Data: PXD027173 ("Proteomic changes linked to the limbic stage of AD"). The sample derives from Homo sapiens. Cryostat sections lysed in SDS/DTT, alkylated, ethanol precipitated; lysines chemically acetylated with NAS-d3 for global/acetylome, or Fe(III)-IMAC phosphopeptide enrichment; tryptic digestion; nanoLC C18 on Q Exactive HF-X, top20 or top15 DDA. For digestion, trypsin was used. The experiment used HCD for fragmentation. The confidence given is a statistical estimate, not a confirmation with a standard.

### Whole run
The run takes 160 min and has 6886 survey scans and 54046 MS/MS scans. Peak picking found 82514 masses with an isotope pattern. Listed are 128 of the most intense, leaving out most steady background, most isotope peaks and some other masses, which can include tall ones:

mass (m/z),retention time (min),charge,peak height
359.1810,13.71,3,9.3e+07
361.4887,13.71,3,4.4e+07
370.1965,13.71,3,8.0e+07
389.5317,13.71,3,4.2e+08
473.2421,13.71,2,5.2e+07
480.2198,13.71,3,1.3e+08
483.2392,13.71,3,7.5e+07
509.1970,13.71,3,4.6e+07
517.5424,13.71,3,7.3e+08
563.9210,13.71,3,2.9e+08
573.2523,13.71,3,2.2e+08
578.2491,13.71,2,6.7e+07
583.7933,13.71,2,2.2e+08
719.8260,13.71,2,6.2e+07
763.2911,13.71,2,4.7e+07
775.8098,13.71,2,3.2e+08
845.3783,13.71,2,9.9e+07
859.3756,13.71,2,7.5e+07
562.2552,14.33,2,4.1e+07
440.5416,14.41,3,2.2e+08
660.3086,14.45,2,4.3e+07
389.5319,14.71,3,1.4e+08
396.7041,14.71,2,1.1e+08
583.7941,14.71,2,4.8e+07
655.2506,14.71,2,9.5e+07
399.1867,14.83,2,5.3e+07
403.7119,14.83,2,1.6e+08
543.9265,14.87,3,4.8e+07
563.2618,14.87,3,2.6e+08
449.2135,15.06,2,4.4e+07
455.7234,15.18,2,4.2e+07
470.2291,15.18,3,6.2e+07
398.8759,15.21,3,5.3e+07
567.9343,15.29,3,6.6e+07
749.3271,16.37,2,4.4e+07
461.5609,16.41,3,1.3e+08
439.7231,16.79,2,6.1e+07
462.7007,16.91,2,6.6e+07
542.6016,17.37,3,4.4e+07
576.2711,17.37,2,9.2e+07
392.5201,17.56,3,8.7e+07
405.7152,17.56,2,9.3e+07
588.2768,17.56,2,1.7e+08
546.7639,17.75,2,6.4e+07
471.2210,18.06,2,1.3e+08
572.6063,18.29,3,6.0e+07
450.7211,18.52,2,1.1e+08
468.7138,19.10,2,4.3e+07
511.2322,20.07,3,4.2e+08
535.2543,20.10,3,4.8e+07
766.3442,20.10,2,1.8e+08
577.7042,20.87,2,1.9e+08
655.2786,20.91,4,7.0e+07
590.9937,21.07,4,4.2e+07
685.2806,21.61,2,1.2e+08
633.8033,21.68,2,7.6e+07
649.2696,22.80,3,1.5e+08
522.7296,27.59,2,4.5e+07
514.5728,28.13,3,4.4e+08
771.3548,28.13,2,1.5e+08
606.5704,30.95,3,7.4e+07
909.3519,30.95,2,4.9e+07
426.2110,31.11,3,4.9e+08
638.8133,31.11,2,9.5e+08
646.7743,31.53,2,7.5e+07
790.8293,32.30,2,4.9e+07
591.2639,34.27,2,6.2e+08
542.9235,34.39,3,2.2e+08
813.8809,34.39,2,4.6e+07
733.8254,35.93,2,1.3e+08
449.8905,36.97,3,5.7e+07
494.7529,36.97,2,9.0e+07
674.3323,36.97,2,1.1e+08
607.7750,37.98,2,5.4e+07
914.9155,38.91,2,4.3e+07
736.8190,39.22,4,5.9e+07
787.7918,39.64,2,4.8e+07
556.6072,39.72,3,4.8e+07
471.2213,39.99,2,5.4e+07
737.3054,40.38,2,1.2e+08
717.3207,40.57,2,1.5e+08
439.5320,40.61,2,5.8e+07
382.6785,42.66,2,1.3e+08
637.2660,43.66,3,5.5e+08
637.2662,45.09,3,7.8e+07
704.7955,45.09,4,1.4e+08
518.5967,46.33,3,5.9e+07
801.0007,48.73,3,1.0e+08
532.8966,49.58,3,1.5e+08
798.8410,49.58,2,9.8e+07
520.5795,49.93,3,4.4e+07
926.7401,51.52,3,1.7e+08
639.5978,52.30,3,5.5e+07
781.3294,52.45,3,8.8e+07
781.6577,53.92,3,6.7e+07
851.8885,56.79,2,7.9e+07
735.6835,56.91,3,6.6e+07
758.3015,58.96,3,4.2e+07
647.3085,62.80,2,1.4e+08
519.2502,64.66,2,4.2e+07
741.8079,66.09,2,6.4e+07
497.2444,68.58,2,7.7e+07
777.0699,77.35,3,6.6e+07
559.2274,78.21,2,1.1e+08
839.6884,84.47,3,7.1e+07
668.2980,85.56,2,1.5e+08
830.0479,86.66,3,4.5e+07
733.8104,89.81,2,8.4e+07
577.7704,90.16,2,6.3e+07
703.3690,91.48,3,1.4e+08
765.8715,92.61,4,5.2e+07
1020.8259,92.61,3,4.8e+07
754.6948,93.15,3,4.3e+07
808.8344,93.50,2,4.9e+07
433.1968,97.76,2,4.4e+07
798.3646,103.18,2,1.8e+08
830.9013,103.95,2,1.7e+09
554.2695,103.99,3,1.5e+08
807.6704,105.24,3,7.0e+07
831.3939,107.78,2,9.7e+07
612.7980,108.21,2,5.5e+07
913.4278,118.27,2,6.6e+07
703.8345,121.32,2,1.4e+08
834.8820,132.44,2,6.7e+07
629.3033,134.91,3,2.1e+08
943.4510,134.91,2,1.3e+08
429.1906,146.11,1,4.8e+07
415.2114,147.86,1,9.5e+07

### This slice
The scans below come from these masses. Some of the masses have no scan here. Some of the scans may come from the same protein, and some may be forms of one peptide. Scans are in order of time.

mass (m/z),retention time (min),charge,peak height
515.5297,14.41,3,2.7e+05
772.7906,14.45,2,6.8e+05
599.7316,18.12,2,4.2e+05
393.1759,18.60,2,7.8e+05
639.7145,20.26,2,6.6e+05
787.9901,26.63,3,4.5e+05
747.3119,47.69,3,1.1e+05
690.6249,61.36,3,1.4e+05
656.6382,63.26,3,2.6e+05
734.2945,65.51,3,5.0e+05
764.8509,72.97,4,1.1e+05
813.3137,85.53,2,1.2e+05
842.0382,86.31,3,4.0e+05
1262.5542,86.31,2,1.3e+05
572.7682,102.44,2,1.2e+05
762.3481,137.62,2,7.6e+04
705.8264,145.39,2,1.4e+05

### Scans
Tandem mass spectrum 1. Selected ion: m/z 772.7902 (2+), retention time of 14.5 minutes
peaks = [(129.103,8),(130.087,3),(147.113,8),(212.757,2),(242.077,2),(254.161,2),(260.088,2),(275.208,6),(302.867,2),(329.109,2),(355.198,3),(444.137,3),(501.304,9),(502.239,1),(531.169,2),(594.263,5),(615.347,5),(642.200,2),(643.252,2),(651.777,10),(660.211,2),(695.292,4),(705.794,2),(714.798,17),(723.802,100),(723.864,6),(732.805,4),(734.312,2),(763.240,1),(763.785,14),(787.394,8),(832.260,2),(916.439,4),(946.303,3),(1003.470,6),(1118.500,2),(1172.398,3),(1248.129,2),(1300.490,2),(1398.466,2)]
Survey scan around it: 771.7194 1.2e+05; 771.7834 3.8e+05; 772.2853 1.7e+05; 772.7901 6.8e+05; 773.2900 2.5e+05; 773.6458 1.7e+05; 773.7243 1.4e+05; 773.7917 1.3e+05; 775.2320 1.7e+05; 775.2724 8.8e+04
Identified fragments: 147.113: y1, 275.208: y2, 501.304: y4, 615.347: y5, 787.394: y7, 916.439: y8, 1003.470: y9, 502.239: y9^2, 1118.500: y10, 643.252: y11^2, 260.088: b3, 1398.466: b13, 129.103: y1-H2O, 130.087: y1-NH3, 594.263: y11-H3PO4^2, 651.777: y12-H3PO4^2, 695.292: y13-H3PO4^2, 242.077: b3-H2O, 329.109: b4-H3PO4, 444.137: b5-H3PO4, 531.169: b6-H3PO4, 660.211: b7-H3PO4, 832.260: b9-H3PO4, 946.303: b10-H3PO4, 1172.398: b12-H3PO4, 1300.490: b13-H3PO4, 723.802: parent-H3PO4^2, 763.785: parent-H2O^2, 355.198: int(PEK)
Assignment: GSDS[+79.9663]DSEGDNPEKK (99%)

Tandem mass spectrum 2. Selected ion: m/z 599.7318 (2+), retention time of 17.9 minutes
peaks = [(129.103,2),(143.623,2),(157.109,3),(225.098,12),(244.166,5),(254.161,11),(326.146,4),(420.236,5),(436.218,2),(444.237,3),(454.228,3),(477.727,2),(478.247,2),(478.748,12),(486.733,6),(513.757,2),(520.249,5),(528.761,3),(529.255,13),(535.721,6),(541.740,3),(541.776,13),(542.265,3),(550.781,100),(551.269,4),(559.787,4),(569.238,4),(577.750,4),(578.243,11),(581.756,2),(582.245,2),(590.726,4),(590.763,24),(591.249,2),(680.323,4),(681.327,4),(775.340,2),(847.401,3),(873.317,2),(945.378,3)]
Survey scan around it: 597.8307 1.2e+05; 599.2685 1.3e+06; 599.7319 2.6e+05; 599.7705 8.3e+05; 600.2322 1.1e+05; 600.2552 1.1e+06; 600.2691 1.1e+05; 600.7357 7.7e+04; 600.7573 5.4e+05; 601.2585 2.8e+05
Identified fragments: 244.166: y2, 873.317: y7, 225.098: b2, 326.146: b3, 129.103: y1-H2O, 591.249: y5-H2O, 775.340: y7-H3PO4, 590.726: parent-H2O^2
Assignment: SHTPS[+79.9663]PTS[+79.9663]PK (55%); else SHTPSPT[+79.9663]S[+79.9663]PK (25%); else SHTPS[+79.9663]PT[+79.9663]SPK (5%)

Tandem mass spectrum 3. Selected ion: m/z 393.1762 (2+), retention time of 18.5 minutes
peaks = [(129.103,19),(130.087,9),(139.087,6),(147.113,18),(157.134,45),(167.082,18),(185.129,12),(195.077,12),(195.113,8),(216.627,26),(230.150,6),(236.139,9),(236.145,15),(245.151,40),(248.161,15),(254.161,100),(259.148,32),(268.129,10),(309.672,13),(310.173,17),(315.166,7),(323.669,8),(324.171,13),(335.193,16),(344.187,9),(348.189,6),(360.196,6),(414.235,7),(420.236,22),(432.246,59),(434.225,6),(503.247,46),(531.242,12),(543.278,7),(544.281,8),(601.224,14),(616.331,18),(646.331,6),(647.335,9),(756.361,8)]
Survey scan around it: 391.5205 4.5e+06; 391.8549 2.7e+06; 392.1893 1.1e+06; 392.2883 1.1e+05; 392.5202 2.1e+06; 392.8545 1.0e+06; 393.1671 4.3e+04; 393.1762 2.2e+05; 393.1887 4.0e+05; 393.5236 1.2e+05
Identified fragments: 147.113: y1, 434.225: y4, 601.224: y5, 185.129: b2, 129.103: y1-H2O, 130.087: y1-NH3, 315.166: y3-H2O, 503.247: y5-H3PO4, 616.331: y6-H3PO4, 157.134: a2, 344.187: parent-H3PO4^2
Assignment: ALS[+79.9663]TGEK (95%)

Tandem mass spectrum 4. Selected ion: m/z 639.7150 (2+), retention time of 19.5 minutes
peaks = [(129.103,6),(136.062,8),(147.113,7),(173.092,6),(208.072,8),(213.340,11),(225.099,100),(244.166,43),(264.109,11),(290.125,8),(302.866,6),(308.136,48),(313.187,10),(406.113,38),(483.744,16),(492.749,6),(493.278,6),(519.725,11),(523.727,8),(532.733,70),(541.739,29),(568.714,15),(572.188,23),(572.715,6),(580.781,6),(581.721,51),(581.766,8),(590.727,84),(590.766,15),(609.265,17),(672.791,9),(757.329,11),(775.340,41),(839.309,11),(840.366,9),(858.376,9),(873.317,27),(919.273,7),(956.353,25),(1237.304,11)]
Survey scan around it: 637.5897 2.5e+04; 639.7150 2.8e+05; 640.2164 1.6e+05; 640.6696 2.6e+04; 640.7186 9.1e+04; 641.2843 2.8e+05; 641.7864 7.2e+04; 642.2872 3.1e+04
Identified fragments: 147.113: y1, 244.166: y2, 609.265: y5, 873.317: y7, 225.099: b2, 406.113: b3, 129.103: y1-H2O, 313.187: y3-H3PO4, 775.340: y7-H3PO4, 956.353: y8-H3PO4, 308.136: b3-H3PO4, 572.188: b5-H3PO4, 590.727: parent-H3PO4^2
Assignment: SHT[+79.9663]PS[+79.9663]PTS[+79.9663]PK (95%)

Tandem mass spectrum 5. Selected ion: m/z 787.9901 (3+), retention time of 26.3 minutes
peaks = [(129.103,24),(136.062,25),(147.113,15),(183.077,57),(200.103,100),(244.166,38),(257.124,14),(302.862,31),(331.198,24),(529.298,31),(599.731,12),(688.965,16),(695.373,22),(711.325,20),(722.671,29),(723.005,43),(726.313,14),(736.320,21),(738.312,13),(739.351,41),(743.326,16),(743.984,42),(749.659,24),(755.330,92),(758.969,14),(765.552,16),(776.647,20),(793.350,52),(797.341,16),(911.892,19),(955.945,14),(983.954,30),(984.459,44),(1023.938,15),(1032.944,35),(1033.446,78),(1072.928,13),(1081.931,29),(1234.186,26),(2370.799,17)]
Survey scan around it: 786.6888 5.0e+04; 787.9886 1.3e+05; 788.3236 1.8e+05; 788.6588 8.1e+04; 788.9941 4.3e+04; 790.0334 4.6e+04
Identified fragments: 147.113: y1, 244.166: y2, 331.198: y3, 529.298: y5, 793.350: y7, 599.731: y10^2, 1081.931: y19^2, 200.103: b2, 257.124: b3, 129.103: y1-H2O, 695.373: y7-H3PO4, 797.341: y14-H3PO4^2, 911.892: y16-H3PO4^2, 1032.944: y19-H3PO4^2, 1072.928: y19-H2O^2, 183.077: b2-NH3, 736.320: b14-H3PO4^2, 755.330: parent-H3PO4^3, 1033.446: y19-H3PO4^2+i
Assignment: AQGGQTQS[+79.9663]PTKSHT[+79.9663]PS[+79.9663]PTSPK (40%); else AQGGQTQS[+79.9663]PTKS[+79.9663]HTPS[+79.9663]PTSPK (35%); else AQGGQTQSPT[+79.9663]KSHT[+79.9663]PS[+79.9663]PTSPK (5%); else AQGGQTQSPTKS[+79.9663]HT[+79.9663]PS[+79.9663]PTSPK (5%)

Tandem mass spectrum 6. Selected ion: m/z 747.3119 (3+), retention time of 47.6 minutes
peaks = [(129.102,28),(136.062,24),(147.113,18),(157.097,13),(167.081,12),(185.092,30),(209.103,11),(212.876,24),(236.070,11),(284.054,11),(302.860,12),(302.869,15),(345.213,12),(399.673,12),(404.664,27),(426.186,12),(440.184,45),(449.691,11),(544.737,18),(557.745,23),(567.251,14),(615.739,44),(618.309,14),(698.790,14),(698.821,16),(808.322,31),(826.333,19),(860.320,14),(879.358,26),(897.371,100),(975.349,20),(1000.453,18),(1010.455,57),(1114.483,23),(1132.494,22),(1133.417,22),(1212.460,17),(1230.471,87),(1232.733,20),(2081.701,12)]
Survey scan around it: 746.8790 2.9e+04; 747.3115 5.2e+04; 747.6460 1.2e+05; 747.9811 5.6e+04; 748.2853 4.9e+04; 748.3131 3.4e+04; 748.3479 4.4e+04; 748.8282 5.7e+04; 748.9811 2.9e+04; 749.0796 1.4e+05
Identified fragments: 147.113: y1, 345.213: y3, 860.320: y7, 975.349: y8, 1133.417: y10, 1230.471: y11, 615.739: y11^2, 209.103: b2, 826.333: b8, 897.371: b9, 1010.455: b10, 129.102: y1-H2O, 1132.494: y11-H3PO4, 1212.460: y11-H2O, 698.790: y13-H2O^2, 808.322: b8-H2O, 404.664: b8-H2O^2, 879.358: b9-H2O, 440.184: b9-H2O^2, 157.097: int(PS-CO), 167.081: int(PS-H2O), 185.092: int(PS)
Assignment: AHSENEGTALPSADSC[+57.0215]TS[+79.9663]PTK (75%); else AHSENEGTALPSADSC[+57.0215]T[+79.9663]SPTK (10%); else AHSENEGTALPSADS[+79.9663]C[+57.0215]TSPTK (5%)

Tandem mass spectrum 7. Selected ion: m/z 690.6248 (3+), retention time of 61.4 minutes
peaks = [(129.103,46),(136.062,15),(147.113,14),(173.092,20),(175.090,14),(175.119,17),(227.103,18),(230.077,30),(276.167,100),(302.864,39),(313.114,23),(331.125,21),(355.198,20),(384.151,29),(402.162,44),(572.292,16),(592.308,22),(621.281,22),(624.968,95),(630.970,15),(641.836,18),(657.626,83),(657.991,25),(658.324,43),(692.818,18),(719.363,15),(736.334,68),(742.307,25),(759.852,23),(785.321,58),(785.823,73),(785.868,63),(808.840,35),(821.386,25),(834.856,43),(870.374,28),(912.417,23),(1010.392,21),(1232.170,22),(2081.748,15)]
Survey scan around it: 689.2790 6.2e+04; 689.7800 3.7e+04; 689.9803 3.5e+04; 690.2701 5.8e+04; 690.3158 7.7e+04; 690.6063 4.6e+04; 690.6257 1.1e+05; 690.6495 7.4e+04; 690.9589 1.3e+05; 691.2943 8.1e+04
Identified fragments: 175.119: y1, 276.167: y2, 1010.392: y8, 785.321: y13^2, 834.856: y14^2, 870.374: y15^2, 230.077: b3, 331.125: b4, 402.162: b5, 912.417: y8-H3PO4, 692.818: y12-H3PO4^2, 736.334: y13-H3PO4^2, 785.868: y14-H3PO4^2, 821.386: y15-H3PO4^2, 313.114: b4-H2O, 384.151: b5-H2O, 173.092: int(TA), 785.823: y13^2+i
Assignment: GGDTAVSAC[+57.0215]QIHSDS[+79.9663]LDTR (60%); else GGDTAVSAC[+57.0215]QIHS[+79.9663]DSLDTR (30%)

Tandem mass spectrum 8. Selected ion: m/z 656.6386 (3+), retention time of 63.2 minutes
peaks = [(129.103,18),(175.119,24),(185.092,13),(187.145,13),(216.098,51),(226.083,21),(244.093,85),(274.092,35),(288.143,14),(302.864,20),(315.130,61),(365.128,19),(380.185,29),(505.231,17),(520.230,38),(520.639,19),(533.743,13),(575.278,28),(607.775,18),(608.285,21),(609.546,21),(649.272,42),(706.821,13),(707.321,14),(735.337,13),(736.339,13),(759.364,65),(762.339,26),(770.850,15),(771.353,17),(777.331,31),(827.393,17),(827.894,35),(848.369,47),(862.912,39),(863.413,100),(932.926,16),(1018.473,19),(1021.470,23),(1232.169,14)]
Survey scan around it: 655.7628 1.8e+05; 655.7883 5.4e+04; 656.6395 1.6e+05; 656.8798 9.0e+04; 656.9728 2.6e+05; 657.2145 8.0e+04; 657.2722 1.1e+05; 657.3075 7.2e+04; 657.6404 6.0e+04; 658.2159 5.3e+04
Identified fragments: 175.119: y1, 520.230: y4, 649.272: y5, 777.331: y6, 848.369: y7, 1018.473: y9, 706.821: y13^2, 770.850: y14^2, 827.393: y15^2, 862.912: y16^2, 244.093: b2, 315.130: b3, 1021.470: b10, 762.339: y14-NH3^2, 226.083: b2-H2O, 216.098: a2, 707.321: y13^2+i, 771.353: y14^2+i
Assignment: NEAIQAAHDAVAQEGQC[+57.0215]R (99%)

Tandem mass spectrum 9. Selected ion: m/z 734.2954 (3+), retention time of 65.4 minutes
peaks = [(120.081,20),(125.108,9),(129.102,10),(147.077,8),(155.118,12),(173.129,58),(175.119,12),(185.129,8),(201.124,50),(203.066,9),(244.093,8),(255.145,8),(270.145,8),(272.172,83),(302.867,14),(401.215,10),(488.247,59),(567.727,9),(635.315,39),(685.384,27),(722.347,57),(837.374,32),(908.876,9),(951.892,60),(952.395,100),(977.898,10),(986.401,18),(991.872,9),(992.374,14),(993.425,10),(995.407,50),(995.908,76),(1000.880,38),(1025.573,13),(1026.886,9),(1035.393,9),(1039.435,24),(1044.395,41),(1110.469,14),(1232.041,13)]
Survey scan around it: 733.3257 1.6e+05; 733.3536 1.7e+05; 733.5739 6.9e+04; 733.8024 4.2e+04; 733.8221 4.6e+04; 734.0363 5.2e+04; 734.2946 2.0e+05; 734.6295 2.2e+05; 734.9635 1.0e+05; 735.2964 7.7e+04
Identified fragments: 175.119: y1, 272.172: y2, 401.215: y3, 488.247: y4, 635.315: y5, 722.347: y6, 837.374: y7, 952.395: y8, 1039.435: y9, 1110.469: y10, 1000.880: y17^2, 1044.395: y18^2, 201.124: b2, 255.145: y2-NH3, 951.892: y17-H3PO4^2, 991.872: y17-H2O^2, 992.374: y17-NH3^2, 995.407: y18-H3PO4^2, 1035.393: y18-H2O^2, 270.145: b3-H2O, 993.425: b9-H3PO4, 173.129: a2, 203.066: int(SD), 120.081: immonium F, 995.908: y18-H3PO4^2+i
Assignment: LSSSDRYS[+79.9663]DASDDSFSEPR (60%); else LSSS[+79.9663]DRYSDASDDSFSEPR (30%); else LSS[+79.9663]SDRYSDASDDSFSEPR (5%)

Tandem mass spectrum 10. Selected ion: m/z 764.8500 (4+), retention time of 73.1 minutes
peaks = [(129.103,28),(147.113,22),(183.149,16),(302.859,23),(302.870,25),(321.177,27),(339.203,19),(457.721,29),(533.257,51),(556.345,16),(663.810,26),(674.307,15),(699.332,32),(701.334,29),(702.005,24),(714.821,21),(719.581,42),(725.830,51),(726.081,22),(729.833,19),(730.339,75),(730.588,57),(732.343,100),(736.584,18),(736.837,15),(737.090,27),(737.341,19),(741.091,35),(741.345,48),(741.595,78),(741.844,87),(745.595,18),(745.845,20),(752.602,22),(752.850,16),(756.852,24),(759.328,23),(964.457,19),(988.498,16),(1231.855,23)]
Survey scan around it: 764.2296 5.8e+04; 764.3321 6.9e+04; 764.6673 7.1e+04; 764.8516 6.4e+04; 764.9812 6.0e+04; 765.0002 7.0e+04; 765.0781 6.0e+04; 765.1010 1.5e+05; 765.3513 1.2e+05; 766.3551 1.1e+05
Identified fragments: none made
Assignment: no confident match

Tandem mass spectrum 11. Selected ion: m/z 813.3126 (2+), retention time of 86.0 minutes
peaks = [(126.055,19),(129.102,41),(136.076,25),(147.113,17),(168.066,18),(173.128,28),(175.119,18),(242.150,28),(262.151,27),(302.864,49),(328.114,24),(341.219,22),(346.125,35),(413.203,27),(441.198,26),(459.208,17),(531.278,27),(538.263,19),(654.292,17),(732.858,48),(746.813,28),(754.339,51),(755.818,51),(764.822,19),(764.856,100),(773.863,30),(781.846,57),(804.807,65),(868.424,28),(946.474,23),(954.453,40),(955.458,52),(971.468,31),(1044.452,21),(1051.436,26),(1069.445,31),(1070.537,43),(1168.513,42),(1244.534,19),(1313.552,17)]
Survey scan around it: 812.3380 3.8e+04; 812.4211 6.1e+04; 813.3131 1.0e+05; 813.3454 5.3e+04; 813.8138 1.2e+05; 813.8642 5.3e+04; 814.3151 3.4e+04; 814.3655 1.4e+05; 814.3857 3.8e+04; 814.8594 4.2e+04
Identified fragments: 175.119: y1, 262.151: y2, 538.263: y4, 754.339: y6, 954.453: y8
Assignment: QSS[+79.9663]C[+57.0215]ESITDEFSR (50%); else QS[+79.9663]SC[+57.0215]ESITDEFSR (40%)

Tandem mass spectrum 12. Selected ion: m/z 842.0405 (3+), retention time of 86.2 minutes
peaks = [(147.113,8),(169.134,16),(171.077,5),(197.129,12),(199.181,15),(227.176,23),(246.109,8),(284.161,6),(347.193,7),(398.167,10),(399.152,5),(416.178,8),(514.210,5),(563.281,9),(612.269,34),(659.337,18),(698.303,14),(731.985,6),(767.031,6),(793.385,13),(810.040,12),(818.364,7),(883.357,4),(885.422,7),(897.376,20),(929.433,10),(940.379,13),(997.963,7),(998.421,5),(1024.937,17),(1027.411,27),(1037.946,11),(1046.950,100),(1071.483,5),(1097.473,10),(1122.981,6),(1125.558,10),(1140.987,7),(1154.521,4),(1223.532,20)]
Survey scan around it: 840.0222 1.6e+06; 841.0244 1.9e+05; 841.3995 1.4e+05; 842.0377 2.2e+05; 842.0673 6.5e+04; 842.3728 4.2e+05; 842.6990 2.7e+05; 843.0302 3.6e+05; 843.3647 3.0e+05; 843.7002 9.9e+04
Identified fragments: 147.113: y1, 347.193: y3, 659.337: y6, 883.357: y8, 940.379: y9, 1027.411: y10, 514.210: y10^2, 1223.532: y12, 612.269: y12^2, 227.176: b2, 885.422: b8, 1071.483: b10, 929.433: y10-H3PO4, 1125.558: y12-H3PO4, 563.281: y12-H3PO4^2, 1154.521: b11-H2O, 199.181: a2, 169.134: int(PV-CO), 197.129: int(PV), 284.161: int(PVS), 416.178: int(SQAE)
Assignment: IIVDDAEEADTEPVSGGS[+79.9663]PSQAEK (90%)

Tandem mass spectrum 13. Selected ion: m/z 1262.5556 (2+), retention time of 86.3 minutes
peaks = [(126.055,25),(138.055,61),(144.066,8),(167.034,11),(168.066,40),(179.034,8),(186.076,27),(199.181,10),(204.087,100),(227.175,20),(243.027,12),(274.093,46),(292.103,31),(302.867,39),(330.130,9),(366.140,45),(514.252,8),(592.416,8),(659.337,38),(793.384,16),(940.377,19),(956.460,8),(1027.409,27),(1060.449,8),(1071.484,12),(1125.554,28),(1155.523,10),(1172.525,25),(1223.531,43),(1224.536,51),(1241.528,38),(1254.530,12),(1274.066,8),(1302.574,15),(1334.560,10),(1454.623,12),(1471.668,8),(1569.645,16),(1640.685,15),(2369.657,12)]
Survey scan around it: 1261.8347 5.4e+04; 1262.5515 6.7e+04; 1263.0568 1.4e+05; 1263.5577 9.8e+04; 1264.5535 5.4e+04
The same neutral mass as scan 12, at another charge and at about the same time. Shared peaks include scan 12's b2, b10, y6, y9, y10 and y12.
Identified fragments: 659.337: y6, 940.377: y9, 1027.409: y10, 1223.531: y12, 227.175: b2, 956.460: b9, 1071.484: b10, 1172.525: b11, 1125.554: y12-H3PO4, 1334.560: y13-H2O, 199.181: a2, 330.130: int(VDD), 1224.536: y12+i
Assignment: IIVDDAEEADTEPVSGGS[+79.9663]PSQAEK (90%)

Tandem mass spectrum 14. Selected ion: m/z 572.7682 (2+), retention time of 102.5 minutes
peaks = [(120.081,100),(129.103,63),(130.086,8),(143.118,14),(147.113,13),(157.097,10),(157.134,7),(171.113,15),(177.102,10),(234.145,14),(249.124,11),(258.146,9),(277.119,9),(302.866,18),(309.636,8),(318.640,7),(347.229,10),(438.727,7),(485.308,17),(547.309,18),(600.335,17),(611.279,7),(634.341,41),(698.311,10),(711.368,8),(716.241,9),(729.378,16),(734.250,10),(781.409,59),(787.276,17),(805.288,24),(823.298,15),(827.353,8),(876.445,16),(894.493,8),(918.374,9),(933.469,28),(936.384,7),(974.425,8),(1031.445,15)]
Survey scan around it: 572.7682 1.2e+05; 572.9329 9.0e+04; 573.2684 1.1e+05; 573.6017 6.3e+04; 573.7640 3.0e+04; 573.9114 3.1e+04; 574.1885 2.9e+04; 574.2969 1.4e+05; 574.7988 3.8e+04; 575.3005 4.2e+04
Identified fragments: 147.113: y1, 698.311: y6, 827.353: y7, 974.425: y8, 1031.445: y9, 171.113: b2, 129.103: y1-H2O, 130.086: y1-NH3, 485.308: y5-H3PO4, 600.335: y6-H3PO4, 729.378: y7-H3PO4, 876.445: y8-H3PO4, 438.727: y8-H3PO4^2, 933.469: y9-H3PO4, 143.118: a2, 249.124: int(FE-CO), 277.119: int(FE), 120.081: immonium F
Assignment: LGFEDGS[+79.9663]VLK (99%)

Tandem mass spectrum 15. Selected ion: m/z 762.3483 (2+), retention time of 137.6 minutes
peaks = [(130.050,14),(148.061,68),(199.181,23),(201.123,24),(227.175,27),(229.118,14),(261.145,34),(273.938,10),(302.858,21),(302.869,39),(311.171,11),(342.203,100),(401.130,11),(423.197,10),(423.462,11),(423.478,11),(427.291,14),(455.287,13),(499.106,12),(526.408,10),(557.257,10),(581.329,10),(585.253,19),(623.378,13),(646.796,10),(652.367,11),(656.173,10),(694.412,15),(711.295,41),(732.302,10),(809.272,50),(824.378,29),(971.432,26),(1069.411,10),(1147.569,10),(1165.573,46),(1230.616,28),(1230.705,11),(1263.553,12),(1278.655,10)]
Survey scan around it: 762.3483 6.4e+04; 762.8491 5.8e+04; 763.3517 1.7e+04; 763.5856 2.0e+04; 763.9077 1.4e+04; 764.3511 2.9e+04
Identified fragments: 148.061: y1, 261.145: y2, 1069.411: y10, 227.175: b2, 342.203: b3, 455.287: b4, 623.378: b6, 694.412: b7, 1263.553: b12, 130.050: y1-H2O, 732.302: y7-H3PO4, 971.432: y10-H3PO4, 1165.573: b12-H3PO4, 1278.655: b13-H3PO4, 199.181: a2, 427.291: a4, 201.123: int(LD-CO), 229.118: int(LD), 311.171: int(PAAA), 499.106: int(S[+79.9663]SED)
Assignment: LLDLPAAAS[+79.9663]SEDIE (50%); else LLDLPAAASS[+79.9663]EDIE (50%)

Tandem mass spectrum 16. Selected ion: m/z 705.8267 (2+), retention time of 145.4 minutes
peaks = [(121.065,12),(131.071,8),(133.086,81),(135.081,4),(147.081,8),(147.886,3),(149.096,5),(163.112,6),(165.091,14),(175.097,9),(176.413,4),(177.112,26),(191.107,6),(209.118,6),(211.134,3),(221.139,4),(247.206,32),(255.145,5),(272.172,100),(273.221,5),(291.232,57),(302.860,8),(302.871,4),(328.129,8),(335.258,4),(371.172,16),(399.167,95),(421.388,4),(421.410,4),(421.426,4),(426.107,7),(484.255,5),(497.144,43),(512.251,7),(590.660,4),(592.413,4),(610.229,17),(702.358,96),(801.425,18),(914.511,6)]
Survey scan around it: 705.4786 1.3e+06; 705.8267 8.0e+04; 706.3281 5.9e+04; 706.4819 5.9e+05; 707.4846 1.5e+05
Identified fragments: 801.425: y7, 914.511: y8, 497.144: b3, 610.229: b4, 399.167: b3-H3PO4, 512.251: b4-H3PO4
Assignment: T[+79.9663]EWLDGKHVVF (25%)

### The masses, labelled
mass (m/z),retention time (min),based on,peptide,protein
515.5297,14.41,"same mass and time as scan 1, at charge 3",GSDS[+79.9663]DSEGDNPEKK,VPS4A
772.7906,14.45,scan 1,GSDS[+79.9663]DSEGDNPEKK,VPS4A
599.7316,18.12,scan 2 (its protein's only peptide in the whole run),SHTPS[+79.9663]PTS[+79.9663]PK (site uncertain),CAP2 (rests on one peptide)
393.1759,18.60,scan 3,ALS[+79.9663]TGEK,PPIA (or a close relative)
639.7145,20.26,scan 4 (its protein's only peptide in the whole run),SHT[+79.9663]PS[+79.9663]PTS[+79.9663]PK,CAP2 (rests on one peptide)
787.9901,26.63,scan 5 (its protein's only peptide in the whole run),AQGGQTQS[+79.9663]PTKSHT[+79.9663]PS[+79.9663]PTSPK (site uncertain),CAP2 (rests on one peptide)
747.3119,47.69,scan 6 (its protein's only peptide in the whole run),AHSENEGTALPSADSC[+57.0215]TS[+79.9663]PTK (site uncertain),NAV3 (rests on one peptide)
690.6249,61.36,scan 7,GGDTAVSAC[+57.0215]QIHSDS[+79.9663]LDTR (site uncertain),SPHKAP
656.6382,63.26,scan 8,NEAIQAAHDAVAQEGQC[+57.0215]R,UCHL1
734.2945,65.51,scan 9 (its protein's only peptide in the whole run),LSSSDRYS[+79.9663]DASDDSFSEPR (site uncertain),CTPS2 (rests on one peptide)
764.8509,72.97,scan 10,not assigned,-
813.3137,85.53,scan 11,QSS[+79.9663]C[+57.0215]ESITDEFSR (site uncertain),SPHKAP
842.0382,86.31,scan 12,IIVDDAEEADTEPVSGGS[+79.9663]PSQAEK,SPHKAP
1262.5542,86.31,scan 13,IIVDDAEEADTEPVSGGS[+79.9663]PSQAEK,SPHKAP
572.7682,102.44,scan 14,LGFEDGS[+79.9663]VLK,UCHL1
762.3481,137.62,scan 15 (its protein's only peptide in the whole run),LLDLPAAAS[+79.9663]SEDIE (site uncertain),GAL (rests on one peptide)
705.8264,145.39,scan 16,T[+79.9663]EWLDGKHVVF (only a guess),"PPIA, if the peptide is right"

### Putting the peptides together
- Scans 2, 4 and 5: 2 peptides of Adenylyl cyclase-associated protein 2 (CAP2, P40123). These scans cover residues 294-314 of its 477 residues.
- Scans 7, 11, 12 and 13: 3 peptides of A-kinase anchor protein SPHKAP (SPHKAP, Q2M3C7). These scans cover residues 1119-1131, 1323-1346 and 1471-1489 of its 1700 residues.
- Scans 8 and 14: 2 peptides of Ubiquitin carboxyl-terminal hydrolase isozyme L1 (UCHL1, P09936). These scans cover residues 106-115 and 136-153 of its 223 residues.